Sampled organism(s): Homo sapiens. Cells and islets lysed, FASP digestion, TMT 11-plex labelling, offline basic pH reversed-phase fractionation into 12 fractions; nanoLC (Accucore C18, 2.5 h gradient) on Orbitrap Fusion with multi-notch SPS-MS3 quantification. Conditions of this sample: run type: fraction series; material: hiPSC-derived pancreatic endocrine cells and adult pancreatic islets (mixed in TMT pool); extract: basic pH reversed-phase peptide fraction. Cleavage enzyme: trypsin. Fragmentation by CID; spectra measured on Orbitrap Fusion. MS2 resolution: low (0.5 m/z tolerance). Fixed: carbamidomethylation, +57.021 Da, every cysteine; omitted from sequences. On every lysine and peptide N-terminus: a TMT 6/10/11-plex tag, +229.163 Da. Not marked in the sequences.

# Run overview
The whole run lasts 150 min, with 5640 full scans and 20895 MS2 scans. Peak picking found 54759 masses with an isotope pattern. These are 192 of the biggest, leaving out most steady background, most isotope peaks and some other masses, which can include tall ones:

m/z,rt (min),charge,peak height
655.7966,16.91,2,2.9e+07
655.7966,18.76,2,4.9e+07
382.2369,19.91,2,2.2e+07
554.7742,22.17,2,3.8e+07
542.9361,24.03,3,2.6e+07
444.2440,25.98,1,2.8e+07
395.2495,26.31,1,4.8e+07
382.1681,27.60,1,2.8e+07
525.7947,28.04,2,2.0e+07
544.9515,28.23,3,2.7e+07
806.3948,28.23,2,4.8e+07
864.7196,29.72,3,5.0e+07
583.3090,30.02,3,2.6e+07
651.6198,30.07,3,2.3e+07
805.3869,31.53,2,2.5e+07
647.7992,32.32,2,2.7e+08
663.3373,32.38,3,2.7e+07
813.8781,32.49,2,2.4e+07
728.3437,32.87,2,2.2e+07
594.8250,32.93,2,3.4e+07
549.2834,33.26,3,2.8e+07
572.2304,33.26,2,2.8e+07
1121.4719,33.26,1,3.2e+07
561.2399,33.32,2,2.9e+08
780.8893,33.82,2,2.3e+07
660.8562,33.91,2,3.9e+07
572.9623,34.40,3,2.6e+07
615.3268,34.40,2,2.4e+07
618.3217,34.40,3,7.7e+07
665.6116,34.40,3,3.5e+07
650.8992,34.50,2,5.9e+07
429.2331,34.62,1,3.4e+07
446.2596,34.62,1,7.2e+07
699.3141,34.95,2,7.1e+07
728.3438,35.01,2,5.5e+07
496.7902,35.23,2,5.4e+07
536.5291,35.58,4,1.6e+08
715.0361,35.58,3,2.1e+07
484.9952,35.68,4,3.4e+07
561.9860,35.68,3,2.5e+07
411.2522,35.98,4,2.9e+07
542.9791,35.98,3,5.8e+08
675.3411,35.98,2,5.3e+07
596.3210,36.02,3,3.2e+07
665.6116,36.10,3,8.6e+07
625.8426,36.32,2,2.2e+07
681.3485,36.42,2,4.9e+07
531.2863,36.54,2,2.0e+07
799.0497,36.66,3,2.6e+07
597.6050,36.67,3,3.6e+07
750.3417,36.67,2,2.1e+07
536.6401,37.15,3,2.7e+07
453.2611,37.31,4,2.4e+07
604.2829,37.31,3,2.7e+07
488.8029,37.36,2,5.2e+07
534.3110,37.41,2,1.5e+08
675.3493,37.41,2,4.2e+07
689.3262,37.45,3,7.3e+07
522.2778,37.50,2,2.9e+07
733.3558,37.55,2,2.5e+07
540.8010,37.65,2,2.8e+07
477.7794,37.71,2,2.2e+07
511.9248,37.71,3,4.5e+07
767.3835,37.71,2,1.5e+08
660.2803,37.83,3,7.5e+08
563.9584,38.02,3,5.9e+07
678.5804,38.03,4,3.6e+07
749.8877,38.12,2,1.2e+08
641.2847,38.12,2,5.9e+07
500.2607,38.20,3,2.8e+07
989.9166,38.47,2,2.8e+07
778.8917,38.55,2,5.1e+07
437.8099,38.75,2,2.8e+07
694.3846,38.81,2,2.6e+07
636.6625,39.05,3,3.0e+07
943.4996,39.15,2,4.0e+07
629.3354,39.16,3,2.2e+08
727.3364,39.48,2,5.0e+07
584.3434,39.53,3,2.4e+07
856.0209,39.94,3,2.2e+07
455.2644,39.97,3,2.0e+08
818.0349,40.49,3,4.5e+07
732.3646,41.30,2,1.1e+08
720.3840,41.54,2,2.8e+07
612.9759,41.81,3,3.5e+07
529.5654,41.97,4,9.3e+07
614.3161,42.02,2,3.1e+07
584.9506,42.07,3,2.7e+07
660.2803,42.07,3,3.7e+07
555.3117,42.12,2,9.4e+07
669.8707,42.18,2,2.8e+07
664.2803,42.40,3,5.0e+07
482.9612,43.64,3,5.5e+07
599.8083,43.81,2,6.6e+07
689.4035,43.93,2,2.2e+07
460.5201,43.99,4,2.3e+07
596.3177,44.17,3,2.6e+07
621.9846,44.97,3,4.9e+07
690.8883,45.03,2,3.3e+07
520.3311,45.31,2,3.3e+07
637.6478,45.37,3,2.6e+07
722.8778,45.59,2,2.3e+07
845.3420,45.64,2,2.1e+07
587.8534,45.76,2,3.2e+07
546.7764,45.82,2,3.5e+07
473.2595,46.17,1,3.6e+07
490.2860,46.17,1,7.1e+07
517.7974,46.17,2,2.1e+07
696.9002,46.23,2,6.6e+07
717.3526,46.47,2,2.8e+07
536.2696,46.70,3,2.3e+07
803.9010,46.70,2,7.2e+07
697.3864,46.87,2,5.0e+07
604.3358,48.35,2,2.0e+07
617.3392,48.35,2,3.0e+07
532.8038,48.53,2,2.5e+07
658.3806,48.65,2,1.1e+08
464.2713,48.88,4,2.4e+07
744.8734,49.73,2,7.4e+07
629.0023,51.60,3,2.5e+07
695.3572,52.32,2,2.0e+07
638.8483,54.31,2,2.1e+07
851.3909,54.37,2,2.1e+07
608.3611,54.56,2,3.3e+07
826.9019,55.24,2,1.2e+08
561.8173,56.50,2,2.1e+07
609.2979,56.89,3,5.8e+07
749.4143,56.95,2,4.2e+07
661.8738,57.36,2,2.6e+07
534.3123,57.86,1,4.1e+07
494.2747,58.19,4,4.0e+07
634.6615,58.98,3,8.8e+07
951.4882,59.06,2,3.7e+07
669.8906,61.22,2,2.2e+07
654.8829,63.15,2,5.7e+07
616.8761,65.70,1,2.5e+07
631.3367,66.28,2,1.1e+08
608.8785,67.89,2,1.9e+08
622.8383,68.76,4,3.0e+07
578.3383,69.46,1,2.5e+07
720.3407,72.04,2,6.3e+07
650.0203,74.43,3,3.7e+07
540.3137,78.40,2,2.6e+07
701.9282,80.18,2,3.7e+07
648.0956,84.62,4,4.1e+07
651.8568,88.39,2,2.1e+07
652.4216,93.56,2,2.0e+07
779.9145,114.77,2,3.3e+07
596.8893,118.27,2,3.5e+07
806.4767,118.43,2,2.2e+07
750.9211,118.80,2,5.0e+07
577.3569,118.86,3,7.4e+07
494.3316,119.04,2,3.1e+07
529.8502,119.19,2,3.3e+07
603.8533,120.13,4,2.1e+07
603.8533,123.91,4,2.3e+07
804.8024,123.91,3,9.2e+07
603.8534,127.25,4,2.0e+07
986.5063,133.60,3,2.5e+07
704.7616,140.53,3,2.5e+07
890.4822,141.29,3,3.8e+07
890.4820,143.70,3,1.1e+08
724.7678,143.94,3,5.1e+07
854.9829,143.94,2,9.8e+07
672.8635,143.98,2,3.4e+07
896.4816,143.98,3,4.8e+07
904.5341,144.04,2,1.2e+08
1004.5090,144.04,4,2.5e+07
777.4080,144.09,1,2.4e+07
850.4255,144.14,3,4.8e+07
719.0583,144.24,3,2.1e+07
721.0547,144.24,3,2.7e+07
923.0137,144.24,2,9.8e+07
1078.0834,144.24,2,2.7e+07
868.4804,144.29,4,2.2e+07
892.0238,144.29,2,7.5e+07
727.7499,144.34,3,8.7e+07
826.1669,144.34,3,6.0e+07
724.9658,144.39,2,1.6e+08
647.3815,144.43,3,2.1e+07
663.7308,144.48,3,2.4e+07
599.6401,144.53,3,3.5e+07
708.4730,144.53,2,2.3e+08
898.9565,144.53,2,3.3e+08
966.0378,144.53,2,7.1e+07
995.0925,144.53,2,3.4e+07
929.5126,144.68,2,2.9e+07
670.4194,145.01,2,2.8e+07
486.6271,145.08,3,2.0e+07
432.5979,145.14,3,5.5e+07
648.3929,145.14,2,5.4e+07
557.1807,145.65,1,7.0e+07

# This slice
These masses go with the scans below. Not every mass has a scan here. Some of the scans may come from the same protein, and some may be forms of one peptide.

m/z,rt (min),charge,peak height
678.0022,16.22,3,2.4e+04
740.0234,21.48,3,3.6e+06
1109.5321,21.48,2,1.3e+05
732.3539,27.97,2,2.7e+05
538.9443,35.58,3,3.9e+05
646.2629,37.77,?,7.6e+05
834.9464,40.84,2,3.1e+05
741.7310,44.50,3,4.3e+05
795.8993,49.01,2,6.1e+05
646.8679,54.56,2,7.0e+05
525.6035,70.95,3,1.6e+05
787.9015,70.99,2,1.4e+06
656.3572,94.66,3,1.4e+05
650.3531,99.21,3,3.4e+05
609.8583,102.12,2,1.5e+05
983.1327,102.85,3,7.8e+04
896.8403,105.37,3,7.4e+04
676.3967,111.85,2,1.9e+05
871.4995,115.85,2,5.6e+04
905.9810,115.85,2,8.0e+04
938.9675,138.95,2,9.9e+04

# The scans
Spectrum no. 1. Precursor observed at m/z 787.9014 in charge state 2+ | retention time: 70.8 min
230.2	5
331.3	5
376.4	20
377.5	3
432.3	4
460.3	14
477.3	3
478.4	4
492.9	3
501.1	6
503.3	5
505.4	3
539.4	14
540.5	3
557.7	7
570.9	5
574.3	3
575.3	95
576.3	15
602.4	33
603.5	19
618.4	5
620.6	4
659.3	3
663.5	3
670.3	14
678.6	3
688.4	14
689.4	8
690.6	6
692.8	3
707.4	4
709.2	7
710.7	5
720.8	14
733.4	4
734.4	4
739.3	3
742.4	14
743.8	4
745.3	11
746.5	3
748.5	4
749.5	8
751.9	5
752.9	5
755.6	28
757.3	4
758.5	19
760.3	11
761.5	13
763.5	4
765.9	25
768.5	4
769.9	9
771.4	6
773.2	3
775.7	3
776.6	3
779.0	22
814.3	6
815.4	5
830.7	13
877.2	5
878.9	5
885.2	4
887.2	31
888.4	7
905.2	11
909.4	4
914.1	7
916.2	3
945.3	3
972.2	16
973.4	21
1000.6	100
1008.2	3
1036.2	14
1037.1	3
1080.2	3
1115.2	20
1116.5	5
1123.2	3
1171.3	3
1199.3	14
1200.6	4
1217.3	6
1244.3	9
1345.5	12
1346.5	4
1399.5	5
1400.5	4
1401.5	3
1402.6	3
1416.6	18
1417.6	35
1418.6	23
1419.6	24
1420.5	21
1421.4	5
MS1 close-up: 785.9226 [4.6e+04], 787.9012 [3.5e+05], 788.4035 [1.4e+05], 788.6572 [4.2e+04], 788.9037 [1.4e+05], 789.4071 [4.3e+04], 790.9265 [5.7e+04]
Possible identities:
1. TEDLGCMYK	confident, 99%
Protein: Cullin-3 (CUL3, Q13618)
Ions assigned:
331.3: b1
376.4: y1
377.5: y1 isotope
432.3: a2
460.3: b2
539.4: y2
540.5: y2 isotope
575.3: b3
576.3: b3 isotope
670.3: y3 or b4-H2O
688.4: b4
689.4: b4 isotope
745.3: b5
779.0: precursor-H2O 2+
887.2: y5
888.4: y5 isotope
905.2: b6
1000.6: y6
1036.2: b7
1037.1: b7 isotope

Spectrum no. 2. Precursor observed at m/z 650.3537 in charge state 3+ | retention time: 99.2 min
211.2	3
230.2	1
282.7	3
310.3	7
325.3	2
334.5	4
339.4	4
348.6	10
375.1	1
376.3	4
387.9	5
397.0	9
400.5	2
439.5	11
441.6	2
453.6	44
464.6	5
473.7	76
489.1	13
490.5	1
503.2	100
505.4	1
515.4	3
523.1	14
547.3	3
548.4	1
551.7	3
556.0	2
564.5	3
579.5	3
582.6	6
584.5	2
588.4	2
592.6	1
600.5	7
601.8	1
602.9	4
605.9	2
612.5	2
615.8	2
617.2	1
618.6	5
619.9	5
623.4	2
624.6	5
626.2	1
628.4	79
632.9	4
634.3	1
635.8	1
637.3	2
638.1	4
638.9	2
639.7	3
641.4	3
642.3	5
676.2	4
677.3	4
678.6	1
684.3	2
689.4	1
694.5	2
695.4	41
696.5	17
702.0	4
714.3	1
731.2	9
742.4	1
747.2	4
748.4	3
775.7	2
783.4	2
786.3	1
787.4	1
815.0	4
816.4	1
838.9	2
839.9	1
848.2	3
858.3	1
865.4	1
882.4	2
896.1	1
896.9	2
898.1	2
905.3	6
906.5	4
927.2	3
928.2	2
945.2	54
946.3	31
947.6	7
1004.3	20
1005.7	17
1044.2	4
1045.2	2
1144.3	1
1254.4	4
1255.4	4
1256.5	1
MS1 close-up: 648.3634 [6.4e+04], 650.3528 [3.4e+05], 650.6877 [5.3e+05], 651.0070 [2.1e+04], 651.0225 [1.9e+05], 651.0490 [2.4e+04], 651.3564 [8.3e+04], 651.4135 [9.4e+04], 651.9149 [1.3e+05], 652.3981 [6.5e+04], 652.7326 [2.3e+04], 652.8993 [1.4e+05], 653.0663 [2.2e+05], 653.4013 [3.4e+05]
Possible identities:
1. HGGTIPIVPTAEFQD(-h2o)R	likely, 75%
Protein: Glutamate dehydrogenase 1, mitochondrial (GLUD1, P00367), if the peptide is right
Ions assigned:
348.6: b5 2+
397.0: b6 2+
453.6: b7 2+
473.7: y8 2+
503.2: b8 2+
523.1: y9 2+
547.3: y4
548.4: y4 isotope
637.3: b11 2+
676.2: y5
695.4: b5
696.5: b5 isotope
747.2: y6
848.2: y7
905.3: b7
906.5: b7 isotope
945.2: y8
946.3: y8 isotope
1004.3: b8
1254.4: y11

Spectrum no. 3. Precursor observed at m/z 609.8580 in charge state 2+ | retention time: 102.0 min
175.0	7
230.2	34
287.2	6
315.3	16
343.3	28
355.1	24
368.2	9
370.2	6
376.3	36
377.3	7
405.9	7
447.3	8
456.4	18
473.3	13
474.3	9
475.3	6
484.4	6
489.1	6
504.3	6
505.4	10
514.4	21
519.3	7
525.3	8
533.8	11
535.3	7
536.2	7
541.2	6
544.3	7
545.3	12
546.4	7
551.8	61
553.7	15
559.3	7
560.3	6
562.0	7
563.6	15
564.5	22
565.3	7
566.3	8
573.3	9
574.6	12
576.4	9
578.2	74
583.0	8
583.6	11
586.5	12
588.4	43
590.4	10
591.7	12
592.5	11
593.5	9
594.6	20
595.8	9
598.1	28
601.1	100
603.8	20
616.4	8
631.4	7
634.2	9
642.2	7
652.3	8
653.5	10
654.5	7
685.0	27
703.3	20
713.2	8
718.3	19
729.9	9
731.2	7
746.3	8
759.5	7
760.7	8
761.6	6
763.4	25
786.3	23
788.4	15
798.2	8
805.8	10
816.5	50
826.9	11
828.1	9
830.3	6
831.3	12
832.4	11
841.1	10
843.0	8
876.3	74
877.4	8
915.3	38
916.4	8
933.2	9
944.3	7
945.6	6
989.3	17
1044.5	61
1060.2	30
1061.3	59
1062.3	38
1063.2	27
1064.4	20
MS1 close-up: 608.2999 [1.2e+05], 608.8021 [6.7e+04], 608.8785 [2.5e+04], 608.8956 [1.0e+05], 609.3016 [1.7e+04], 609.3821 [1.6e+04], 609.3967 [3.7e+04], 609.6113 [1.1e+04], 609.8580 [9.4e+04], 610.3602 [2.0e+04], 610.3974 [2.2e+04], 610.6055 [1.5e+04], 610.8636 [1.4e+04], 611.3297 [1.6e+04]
Possible identities:
1. ILCSLVER	confident, 99%
Protein: Transmembrane protein 168 (TMEM168, Q9H0V1)
Ions assigned:
175.0: y1
315.3: a1
343.3: b1
456.4: b2
588.4: a3
601.1: precursor-H2O 2+
616.4: b3
703.3: b4
746.3: y6-NH3
763.4: y6
816.5: b5
876.3: y7
877.4: y7 isotope
915.3: b6
916.4: b6 isotope
1044.5: b7

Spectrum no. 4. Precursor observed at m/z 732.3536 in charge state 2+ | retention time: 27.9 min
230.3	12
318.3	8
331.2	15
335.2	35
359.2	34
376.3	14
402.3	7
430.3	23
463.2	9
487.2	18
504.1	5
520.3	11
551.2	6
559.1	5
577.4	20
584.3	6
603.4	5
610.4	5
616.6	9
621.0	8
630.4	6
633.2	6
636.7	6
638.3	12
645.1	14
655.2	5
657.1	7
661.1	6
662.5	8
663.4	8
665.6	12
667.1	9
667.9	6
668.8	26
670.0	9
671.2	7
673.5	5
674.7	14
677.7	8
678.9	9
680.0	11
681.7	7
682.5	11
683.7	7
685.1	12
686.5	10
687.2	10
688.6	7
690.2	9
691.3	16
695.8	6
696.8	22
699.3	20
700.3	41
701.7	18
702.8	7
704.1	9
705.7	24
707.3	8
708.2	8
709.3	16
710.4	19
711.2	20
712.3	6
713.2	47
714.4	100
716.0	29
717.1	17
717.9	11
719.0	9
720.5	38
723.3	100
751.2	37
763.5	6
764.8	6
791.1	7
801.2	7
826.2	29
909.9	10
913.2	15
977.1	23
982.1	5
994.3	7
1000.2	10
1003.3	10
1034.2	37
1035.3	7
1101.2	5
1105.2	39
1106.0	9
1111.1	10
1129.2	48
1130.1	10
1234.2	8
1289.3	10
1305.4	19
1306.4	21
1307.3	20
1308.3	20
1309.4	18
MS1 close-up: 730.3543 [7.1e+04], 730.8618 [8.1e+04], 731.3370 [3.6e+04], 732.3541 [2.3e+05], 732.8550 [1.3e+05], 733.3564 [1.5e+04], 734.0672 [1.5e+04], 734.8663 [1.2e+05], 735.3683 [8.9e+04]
Possible identities:
1. EAGPELSSECR	confident, 99%
Protein: Rho guanine nucleotide exchange factor 40 (ARHGEF40, Q8TER5)
Ions assigned:
331.2: a1
335.2: y2
359.2: b1
487.2: b3
551.2: y4
584.3: b4
638.3: y5
713.2: b5
723.3: precursor-H2O 2+
751.2: y6
826.2: b6
913.2: b7
977.1: y8
1000.2: b8
1034.2: y9
1035.3: y9 isotope
1105.2: y10
1106.0: y10 isotope
1129.2: b9
1130.1: b9 isotope
1289.3: b10

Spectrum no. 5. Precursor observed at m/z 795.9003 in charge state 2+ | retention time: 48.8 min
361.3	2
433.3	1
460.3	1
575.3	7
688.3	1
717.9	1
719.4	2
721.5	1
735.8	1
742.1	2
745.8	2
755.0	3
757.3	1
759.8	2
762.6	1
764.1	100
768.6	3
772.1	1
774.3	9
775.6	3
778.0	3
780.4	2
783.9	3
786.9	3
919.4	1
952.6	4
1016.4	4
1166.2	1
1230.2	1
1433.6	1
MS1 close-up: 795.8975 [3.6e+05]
Compared with scan 1, the neutral mass is about 16.00 Da heavier. Recurring here: scan 1's b3 and b4. Moved by the same mass: scan 1's y6 to 1016.4.
Possible identities:
1. TEDLGCM(ox)YK	probable, 90%
Protein: Cullin-3 (CUL3, Q13618)
Ions assigned:
575.3: b3
688.3: b4
786.9: precursor-H2O 2+
1016.4: y6

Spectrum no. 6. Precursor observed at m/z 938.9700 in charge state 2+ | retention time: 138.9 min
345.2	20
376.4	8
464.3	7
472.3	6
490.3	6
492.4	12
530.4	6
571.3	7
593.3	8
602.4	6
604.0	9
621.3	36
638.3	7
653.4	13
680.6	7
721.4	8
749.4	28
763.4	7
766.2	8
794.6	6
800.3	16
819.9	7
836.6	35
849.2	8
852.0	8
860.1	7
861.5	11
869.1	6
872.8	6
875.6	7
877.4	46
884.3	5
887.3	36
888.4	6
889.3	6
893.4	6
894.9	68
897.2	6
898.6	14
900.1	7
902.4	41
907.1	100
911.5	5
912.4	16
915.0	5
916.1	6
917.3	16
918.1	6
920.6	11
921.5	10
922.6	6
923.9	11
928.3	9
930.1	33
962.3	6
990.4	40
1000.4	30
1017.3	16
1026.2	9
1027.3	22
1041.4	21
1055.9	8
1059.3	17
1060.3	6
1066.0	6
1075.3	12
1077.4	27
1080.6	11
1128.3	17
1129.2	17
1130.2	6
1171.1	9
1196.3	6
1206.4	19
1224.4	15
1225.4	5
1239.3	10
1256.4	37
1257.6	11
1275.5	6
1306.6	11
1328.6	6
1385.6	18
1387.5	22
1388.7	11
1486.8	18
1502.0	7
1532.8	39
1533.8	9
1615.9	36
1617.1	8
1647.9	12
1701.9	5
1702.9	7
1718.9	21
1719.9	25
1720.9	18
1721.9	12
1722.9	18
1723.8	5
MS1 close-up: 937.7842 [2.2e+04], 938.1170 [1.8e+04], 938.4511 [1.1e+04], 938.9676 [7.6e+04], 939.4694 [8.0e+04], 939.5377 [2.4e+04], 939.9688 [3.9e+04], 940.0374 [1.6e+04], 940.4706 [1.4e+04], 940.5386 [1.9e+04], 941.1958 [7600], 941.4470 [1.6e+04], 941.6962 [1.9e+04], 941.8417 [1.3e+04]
Possible identities:
1. DFEQQLSFYVESR	confident, 99%
Protein: VPS35 endosomal protein-sorting factor-like (VPS35L, Q7Z3J2)
Ions assigned:
345.2: b1
464.3: a2
472.3: y4-H2O
490.3: y4
492.4: b2
593.3: a3
621.3: b3
653.4: y5
721.4: a4
749.4: b4
800.3: y6
849.2: a5
877.4: b5
887.3: y7
888.4: y7 isotope
930.1: precursor-H2O 2+
990.4: b6
1000.4: y8
1059.3: b7-H2O
1077.4: b7
1128.3: y9
1224.4: b8
1225.4: b8 isotope
1256.4: y10
1257.6: y10 isotope
1385.6: y11
1387.5: b9
1388.7: b9 isotope
1486.8: b10
1532.8: y12
1533.8: y12 isotope
1615.9: b11
1617.1: b11 isotope
1702.9: b12

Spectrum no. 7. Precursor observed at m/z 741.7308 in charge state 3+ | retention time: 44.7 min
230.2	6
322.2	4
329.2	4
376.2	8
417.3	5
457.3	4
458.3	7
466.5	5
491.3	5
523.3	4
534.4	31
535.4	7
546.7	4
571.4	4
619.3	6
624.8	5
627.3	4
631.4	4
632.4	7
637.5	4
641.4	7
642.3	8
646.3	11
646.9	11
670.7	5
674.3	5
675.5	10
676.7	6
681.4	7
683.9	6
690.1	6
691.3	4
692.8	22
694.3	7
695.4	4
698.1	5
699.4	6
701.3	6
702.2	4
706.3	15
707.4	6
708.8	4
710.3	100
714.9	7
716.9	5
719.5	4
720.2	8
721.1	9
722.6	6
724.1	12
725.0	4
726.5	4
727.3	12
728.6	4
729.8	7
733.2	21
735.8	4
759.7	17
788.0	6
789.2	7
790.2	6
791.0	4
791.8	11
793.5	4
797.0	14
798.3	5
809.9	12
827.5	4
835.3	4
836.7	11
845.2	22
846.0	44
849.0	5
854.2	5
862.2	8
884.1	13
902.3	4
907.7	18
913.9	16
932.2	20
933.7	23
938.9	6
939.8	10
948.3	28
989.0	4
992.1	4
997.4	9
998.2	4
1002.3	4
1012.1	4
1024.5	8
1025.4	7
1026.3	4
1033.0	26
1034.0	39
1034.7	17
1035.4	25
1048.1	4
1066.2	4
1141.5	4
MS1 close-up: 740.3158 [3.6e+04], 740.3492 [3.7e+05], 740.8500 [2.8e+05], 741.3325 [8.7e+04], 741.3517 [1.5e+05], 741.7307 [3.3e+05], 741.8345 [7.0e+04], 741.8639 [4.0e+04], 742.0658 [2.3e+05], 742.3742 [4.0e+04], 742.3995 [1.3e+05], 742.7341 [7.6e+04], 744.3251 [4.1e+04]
Possible identities:
1. VQNAGYSVSRPEGDTGK	confident, 99%
Protein: Beta-1,4-galactosyltransferase 5 (B4GALT5, O43286)
Ions assigned:
329.2: b1
376.2: y1
457.3: b2
534.4: y3
535.4: y3 isotope
571.4: b3
642.3: b4
646.3: b10 2+
699.4: b5
706.3: y5
707.4: y5 isotope
759.7: b12 2+
791.8: y13 2+
835.3: y6
884.1: y15 2+
932.2: y7
948.3: y16 2+

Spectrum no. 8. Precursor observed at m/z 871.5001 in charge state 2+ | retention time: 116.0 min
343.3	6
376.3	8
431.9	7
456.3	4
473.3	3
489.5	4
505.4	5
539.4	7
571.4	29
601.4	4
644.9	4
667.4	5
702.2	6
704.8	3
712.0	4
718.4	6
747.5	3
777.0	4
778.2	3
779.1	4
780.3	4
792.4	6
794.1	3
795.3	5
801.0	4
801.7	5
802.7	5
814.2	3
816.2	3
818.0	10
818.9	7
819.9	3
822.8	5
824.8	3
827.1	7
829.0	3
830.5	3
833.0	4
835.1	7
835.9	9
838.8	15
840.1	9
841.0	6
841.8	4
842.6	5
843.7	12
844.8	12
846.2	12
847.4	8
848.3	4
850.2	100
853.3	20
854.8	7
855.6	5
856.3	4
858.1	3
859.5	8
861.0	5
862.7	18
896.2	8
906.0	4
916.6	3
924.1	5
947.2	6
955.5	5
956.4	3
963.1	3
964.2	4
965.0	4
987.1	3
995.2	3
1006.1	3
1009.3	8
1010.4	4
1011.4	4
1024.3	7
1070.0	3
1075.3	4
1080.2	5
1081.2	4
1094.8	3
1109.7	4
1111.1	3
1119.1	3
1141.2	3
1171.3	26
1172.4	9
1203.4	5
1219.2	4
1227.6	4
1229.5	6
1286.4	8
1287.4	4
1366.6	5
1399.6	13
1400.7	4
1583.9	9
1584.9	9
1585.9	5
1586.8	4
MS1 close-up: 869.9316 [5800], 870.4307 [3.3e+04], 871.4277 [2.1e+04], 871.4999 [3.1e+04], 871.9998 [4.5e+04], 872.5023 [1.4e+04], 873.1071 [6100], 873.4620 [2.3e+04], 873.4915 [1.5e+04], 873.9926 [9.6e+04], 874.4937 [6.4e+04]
Possible identities:
1. ILDFQTQQYK	confident, 99%
Protein: Peroxisomal acyl-coenzyme A oxidase 1 (ACOX1, Q15067)
Ions assigned:
376.3: y1
456.3: b2
539.4: y2
571.4: b3
667.4: y3
718.4: b4
795.3: y4
846.2: b5
862.7: precursor-H2O 2+
947.2: b6
1024.3: y6
1075.3: b7
1171.3: y7
1172.4: y7 isotope
1203.4: b8
1286.4: y8
1287.4: y8 isotope
1366.6: b9
1399.6: y9
1400.7: y9 isotope

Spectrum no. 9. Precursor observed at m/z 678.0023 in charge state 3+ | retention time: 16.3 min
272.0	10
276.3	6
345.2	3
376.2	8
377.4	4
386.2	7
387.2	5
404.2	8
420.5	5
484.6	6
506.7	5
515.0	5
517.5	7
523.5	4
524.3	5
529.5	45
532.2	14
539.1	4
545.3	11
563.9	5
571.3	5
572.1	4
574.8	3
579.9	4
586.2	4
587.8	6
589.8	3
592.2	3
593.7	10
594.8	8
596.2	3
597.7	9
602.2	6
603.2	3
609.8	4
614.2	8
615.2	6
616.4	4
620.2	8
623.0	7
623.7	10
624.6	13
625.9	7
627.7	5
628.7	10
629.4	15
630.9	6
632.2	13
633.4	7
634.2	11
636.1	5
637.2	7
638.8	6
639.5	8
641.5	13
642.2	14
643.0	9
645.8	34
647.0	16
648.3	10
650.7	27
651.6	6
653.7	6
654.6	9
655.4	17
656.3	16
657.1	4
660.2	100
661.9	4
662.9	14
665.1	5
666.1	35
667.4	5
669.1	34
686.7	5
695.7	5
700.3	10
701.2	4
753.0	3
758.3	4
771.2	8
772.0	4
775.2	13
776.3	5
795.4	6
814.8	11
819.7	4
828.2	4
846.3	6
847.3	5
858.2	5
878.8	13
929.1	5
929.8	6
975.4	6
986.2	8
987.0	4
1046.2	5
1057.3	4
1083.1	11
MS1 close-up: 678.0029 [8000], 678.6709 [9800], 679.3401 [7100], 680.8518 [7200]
Possible identities:
1. QDVQASQAEADQQQTR	confident, 99%
Protein: Ribosome-binding protein 1 (RRBP1, Q9P2E9)
Ions assigned:
404.2: y3
529.5: b8 2+
532.2: y4
593.7: b9 2+
629.4: b10 2+
642.2: y5-H2O
660.2: y5
700.3: b4
701.2: b4 isotope
775.2: y6
776.3: y6 isotope
814.8: b13 2+
846.3: y7
878.8: b14 2+
975.4: y8
1057.3: b8

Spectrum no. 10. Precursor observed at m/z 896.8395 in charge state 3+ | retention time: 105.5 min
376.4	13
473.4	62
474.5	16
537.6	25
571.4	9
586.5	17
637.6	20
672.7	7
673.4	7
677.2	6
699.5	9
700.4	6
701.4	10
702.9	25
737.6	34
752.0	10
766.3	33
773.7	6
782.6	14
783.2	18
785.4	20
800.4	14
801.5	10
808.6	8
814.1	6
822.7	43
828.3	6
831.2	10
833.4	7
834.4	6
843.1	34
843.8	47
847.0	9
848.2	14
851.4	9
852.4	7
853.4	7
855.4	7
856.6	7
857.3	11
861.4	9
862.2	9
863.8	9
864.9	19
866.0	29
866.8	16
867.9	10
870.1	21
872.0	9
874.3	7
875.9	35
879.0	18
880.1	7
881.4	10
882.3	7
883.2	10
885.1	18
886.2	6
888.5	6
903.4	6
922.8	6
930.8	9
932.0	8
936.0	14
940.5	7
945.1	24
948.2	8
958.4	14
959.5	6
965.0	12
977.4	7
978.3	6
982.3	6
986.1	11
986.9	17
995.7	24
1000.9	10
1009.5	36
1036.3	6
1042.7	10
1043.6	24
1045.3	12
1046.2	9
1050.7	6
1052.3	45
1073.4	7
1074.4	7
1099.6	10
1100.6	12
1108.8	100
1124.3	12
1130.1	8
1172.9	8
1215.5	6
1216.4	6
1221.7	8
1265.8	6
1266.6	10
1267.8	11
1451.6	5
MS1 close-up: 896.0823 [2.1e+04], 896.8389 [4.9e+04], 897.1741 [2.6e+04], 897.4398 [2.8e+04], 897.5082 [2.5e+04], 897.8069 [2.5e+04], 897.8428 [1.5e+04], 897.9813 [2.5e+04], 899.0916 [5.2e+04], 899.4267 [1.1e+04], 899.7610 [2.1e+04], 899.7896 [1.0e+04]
Possible identities:
1. DQQKDAEAEGLSGTTLLPK	confident, 99%
Protein: Prenylated Rab acceptor protein 1 (RABAC1, Q9UI14)
Ions assigned:
376.4: y1
473.4: y2 or b2
537.6: b5 2+
586.5: y3
637.6: b7 2+
699.5: y4
737.6: b9 2+
766.3: b10 2+
808.6: y14 2+
822.7: b11 2+
866.0: b12 2+ or y15 2+
945.1: b14 2+
995.7: b15 2+
1052.3: b16 2+
1099.6: b17-H2O 2+ or y17-H2O 2+
1108.8: y17 2+ or b17 2+
1172.9: y18 2+

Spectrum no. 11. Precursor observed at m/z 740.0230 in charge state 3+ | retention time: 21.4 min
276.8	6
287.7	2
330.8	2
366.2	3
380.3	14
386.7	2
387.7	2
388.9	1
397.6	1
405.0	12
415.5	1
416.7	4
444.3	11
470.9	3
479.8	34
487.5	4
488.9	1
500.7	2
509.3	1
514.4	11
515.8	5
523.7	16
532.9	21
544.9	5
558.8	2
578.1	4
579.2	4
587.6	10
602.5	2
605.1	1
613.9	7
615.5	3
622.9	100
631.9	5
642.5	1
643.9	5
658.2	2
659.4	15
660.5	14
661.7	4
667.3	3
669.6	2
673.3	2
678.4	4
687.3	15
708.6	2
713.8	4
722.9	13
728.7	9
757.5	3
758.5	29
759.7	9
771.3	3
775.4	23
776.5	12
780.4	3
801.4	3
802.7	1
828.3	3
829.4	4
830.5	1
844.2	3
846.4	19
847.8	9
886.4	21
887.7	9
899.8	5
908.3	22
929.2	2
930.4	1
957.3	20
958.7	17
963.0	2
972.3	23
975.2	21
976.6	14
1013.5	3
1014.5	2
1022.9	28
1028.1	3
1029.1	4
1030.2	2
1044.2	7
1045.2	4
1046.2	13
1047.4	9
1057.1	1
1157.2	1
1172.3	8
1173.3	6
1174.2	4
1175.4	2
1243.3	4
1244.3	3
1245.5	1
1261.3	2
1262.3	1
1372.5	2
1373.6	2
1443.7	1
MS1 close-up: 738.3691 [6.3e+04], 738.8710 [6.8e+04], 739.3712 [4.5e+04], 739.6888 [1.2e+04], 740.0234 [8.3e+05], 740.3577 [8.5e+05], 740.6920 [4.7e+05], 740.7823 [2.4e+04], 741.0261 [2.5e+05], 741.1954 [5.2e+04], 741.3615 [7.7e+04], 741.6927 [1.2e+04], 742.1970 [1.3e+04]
Against scan 9, the neutral mass is about 186.06 Da heavier. The peaks in common include that scan's y6, y7 and y8. Shifted by that mass, divided by the ion's charge: scan 9's b4 to 886.4 (b6 here), b14 2+ to 972.3 (b16 2+ here).
Possible identities:
1. DAQDVQASQAEADQQQTR	confident, 99%
Protein: Ribosome-binding protein 1 (RRBP1, Q9P2E9)
Ions assigned:
523.7: y9 2+
587.6: y10 2+
659.4: b4
687.3: b11 2+
757.5: y6-H2O
758.5: b5
775.4: y6
776.5: y6 isotope
828.3: y7-H2O
846.4: y7
886.4: b6
908.3: b15 2+
957.3: b7 or y8-H2O
972.3: b16 2+
975.2: y8
1013.5: b17-H2O 2+
1022.9: b17 2+

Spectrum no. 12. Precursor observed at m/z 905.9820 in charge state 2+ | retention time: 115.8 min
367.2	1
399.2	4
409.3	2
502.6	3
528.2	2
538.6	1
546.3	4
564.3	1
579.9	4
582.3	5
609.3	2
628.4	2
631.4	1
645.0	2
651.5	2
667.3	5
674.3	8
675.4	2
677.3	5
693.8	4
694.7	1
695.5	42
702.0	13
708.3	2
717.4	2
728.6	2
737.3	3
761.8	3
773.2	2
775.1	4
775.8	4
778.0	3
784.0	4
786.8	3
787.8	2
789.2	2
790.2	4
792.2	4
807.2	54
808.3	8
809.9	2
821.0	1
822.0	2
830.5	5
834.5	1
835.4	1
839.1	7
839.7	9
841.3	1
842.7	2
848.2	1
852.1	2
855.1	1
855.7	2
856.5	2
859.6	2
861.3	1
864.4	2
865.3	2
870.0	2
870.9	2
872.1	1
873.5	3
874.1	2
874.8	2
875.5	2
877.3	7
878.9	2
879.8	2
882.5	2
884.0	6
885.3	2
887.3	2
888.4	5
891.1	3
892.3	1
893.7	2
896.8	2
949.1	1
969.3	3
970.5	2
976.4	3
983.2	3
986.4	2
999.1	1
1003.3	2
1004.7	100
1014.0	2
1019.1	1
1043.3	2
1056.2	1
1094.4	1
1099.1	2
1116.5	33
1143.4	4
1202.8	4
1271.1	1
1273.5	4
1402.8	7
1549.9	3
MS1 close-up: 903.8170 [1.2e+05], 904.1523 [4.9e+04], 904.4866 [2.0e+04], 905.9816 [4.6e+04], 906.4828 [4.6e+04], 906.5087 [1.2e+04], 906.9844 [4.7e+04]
Possible identities:
1. HGGTIPIVPTAEFQD	confident, 99%
Protein: Glutamate dehydrogenase 1, mitochondrial (GLUD1, P00367) (or a close relative)
Ions assigned:
582.3: b4
667.3: a5
677.3: b5-H2O
695.5: b5
702.0: b12 2+
807.2: y7
808.3: y7 isotope
839.7: b14 2+
888.4: y8-H2O
986.4: b8-H2O
1004.7: b8
1116.5: y10
1202.8: b10
1402.8: b12
1549.9: b13

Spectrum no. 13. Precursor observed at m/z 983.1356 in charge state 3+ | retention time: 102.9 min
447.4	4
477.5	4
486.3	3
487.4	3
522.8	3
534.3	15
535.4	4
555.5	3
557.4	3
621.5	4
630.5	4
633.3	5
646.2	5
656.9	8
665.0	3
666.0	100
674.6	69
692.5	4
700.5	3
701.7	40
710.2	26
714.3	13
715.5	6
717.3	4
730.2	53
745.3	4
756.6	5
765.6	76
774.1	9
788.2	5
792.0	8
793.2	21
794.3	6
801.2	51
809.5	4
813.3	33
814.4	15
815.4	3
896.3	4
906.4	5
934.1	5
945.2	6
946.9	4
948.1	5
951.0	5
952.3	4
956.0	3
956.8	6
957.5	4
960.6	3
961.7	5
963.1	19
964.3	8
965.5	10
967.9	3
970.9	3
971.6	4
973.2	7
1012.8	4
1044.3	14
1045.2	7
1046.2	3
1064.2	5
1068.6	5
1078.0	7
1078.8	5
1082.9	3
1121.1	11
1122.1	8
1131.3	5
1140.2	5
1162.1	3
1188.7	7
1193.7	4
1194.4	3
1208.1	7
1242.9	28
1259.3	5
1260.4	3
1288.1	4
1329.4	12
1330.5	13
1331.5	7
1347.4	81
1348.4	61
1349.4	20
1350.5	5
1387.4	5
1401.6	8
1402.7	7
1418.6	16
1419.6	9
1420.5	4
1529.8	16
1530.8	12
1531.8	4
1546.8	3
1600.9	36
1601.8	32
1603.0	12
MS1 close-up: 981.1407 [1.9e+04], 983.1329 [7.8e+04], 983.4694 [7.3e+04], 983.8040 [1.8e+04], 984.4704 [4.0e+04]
Possible identities:
1. CGPGLVCASQAAGAAPEGTGLCVCAQR	confident, 99%
Protein: Insulin-like growth factor-binding protein-like 1 (IGFBPL1, Q8WX77)
Ions assigned:
534.3: y4
535.4: y4 isotope
633.3: y5
666.0: b11 2+
674.6: y12 2+
710.2: y13 2+
714.3: b5
715.5: b5 isotope
730.2: b13 2+
745.3: y14 2+
765.6: b14 2+
774.1: y15 2+
793.2: y6
794.3: y6 isotope
801.2: b15 2+
809.5: y16 2+
813.3: b6
814.4: b6 isotope
906.4: y7
952.3: y19 2+
963.1: y8
973.2: b7
1044.3: b8
1045.2: b8 isotope
1121.1: y10
1122.1: y10 isotope
1329.4: y12-H2O
1330.5: b11 or y12-NH3
1347.4: y12
1348.4: y12 isotope
1401.6: b12
1402.7: b12 isotope
1418.6: y13
1419.6: y13 isotope
1529.8: b14
1530.8: b14 isotope
1546.8: y15
1600.9: b15
1601.8: b15 isotope

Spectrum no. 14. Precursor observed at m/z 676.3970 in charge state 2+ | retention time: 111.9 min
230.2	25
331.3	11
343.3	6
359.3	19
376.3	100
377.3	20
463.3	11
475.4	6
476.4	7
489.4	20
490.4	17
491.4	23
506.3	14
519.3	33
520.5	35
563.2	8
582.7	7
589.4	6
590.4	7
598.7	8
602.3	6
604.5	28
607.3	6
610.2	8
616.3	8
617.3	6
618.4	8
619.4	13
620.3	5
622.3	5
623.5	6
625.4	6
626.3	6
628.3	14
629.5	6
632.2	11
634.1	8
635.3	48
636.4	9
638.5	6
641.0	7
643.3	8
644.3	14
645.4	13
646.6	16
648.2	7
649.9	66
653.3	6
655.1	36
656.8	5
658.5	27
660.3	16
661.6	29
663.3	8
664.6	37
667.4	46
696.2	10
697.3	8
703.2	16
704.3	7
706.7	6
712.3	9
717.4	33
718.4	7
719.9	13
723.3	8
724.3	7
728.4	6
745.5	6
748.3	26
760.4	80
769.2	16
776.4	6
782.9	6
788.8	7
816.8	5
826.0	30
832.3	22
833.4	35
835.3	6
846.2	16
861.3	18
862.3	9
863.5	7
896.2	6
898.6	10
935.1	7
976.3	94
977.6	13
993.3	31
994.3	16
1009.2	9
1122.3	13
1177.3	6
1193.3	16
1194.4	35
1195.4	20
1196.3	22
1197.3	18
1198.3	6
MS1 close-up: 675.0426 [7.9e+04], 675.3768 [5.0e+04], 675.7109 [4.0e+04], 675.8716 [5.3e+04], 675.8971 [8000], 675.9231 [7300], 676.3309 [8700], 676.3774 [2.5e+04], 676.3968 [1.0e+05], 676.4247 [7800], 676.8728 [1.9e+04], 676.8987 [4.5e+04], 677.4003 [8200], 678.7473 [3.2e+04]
Possible identities:
1. EFELLDK	confident, 99%
Protein: DNA excision repair protein ERCC-5 (ERCC5, P28715)
Ions assigned:
331.3: a1
376.3: y1
377.3: y1 isotope
491.4: y2
506.3: b2
604.5: y3
607.3: a3
635.3: b3
636.4: b3 isotope
667.4: precursor-H2O 2+
717.4: y4
718.4: y4 isotope
748.3: b4
846.2: y5
861.3: b5
862.3: b5 isotope
976.3: b6
993.3: y6
994.3: y6 isotope

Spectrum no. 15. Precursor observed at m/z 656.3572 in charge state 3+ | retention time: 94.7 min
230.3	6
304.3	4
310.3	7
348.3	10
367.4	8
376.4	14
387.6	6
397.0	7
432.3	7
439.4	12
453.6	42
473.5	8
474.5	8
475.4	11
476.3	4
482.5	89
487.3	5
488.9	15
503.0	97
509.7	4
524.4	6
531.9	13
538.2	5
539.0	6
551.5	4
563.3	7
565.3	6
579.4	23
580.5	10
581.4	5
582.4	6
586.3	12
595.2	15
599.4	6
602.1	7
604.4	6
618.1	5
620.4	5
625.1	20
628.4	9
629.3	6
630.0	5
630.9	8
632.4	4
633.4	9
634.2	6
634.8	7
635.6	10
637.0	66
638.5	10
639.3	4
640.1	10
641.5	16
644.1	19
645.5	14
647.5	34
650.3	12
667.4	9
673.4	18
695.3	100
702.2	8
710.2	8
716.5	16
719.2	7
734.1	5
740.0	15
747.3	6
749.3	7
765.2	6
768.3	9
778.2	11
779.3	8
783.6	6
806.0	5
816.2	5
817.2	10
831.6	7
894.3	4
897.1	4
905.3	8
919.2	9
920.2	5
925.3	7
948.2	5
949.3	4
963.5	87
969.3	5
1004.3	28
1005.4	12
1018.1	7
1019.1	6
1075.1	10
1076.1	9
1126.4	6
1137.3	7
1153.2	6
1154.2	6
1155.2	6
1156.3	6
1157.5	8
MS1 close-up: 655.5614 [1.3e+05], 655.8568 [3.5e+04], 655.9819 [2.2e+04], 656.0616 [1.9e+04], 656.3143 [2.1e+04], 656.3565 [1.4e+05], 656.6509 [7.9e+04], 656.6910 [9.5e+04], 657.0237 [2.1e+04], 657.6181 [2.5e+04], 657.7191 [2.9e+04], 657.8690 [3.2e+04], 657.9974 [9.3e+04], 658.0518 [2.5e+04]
Against scan 12, the neutral mass is about 156.10 Da heavier. Shared peaks include that scan's b4 and b5. Shifted by that mass: scan 12's y7 to 963.5 (y8 here).
Possible identities:
1. HGGTIPIVPTAEFQDR	confident, 99%
Protein: Glutamate dehydrogenase 1, mitochondrial (GLUD1, P00367)
Ions assigned:
348.3: b5 2+
453.6: b7 2+
482.5: y8 2+
503.0: b8 2+
531.9: y9 2+
579.4: y10-H2O 2+
582.4: b4
637.0: y11 2+
650.3: precursor-H2O 3+
695.3: b5
765.2: y6
905.3: b7
963.5: y8

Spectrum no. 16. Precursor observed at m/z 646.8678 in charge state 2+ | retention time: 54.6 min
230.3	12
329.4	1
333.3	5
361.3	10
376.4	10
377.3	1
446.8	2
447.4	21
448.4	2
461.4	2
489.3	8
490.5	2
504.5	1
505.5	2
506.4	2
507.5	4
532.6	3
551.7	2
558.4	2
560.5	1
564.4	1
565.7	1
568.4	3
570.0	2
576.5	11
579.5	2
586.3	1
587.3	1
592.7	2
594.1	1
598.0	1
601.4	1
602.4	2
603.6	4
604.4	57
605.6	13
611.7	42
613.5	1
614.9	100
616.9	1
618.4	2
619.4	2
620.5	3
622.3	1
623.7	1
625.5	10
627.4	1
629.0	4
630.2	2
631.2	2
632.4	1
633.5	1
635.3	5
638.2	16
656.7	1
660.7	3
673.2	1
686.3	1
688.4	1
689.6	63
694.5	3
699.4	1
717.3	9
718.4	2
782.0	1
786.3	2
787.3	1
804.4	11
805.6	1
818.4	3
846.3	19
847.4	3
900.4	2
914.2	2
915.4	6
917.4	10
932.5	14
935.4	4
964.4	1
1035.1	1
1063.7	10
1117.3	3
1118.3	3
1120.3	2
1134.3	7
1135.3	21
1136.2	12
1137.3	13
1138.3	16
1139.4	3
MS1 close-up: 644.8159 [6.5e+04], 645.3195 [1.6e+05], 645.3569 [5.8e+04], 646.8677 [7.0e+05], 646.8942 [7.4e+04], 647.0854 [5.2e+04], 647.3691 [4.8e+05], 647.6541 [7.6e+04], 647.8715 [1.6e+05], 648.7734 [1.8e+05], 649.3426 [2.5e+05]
Possible identities:
1. GCEIDLK	probable, 95%
Protein: Rho guanine nucleotide exchange factor 40 (ARHGEF40, Q8TER5)
Ions assigned:
376.4: y1
377.3: y1 isotope
447.4: b2
448.4: b2 isotope
489.3: y2
490.5: y2 isotope
558.4: b3-H2O
576.5: b3
604.4: y3
638.2: precursor-H2O 2+
689.6: b4
717.3: y4
718.4: y4 isotope
804.4: b5
805.6: b5 isotope
846.3: y5
847.4: y5 isotope
917.4: b6

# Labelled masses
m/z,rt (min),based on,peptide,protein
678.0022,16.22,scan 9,QDVQASQAEADQQQTR,RRBP1
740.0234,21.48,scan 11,DAQDVQASQAEADQQQTR,RRBP1
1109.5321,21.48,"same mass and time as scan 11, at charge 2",DAQDVQASQAEADQQQTR,RRBP1
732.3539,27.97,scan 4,EAGPELSSECR,ARHGEF40
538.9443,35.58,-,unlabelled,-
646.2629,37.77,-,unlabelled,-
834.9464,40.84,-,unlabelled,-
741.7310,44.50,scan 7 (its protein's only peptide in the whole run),VQNAGYSVSRPEGDTGK,B4GALT5 (rests on one peptide)
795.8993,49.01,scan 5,TEDLGCM(ox)YK,CUL3
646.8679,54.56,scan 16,GCEIDLK,ARHGEF40
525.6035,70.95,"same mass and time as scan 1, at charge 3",TEDLGCMYK,CUL3
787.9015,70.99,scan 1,TEDLGCMYK,CUL3
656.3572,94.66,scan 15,HGGTIPIVPTAEFQDR,GLUD1
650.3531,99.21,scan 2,HGGTIPIVPTAEFQD(-h2o)R (uncertain),"GLUD1, if the peptide is right"
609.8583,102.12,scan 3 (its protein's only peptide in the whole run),ILCSLVER,TMEM168 (rests on one peptide)
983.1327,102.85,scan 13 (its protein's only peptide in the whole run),CGPGLVCASQAAGAAPEGTGLCVCAQR,IGFBPL1 (rests on one peptide)
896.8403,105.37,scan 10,DQQKDAEAEGLSGTTLLPK,RABAC1
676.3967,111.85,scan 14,EFELLDK,ERCC5
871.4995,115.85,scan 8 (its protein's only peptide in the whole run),ILDFQTQQYK,ACOX1 (rests on one peptide)
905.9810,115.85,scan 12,HGGTIPIVPTAEFQD,GLUD1 (or a close relative)
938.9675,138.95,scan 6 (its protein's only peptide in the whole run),DFEQQLSFYVESR,VPS35L (rests on one peptide)

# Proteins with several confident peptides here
- Scans 4 and 16: 2 peptides of Rho guanine nucleotide exchange factor 40 (ARHGEF40, Q8TER5). These scans cover residues 1224-1234 and 1261-1267 of its 1519 residues.
- Scans 9 and 11: 2 peptides of Ribosome-binding protein 1 (RRBP1, Q9P2E9). These scans cover residues 971-988 of its 1410 residues.
- Scans 12 and 15: 2 peptides of Glutamate dehydrogenase 1, mitochondrial (GLUD1, P00367). These scans cover residues 481-496 of its 558 residues. 1 of the peptides could also come from a close relative. Scan 2 may belong here too.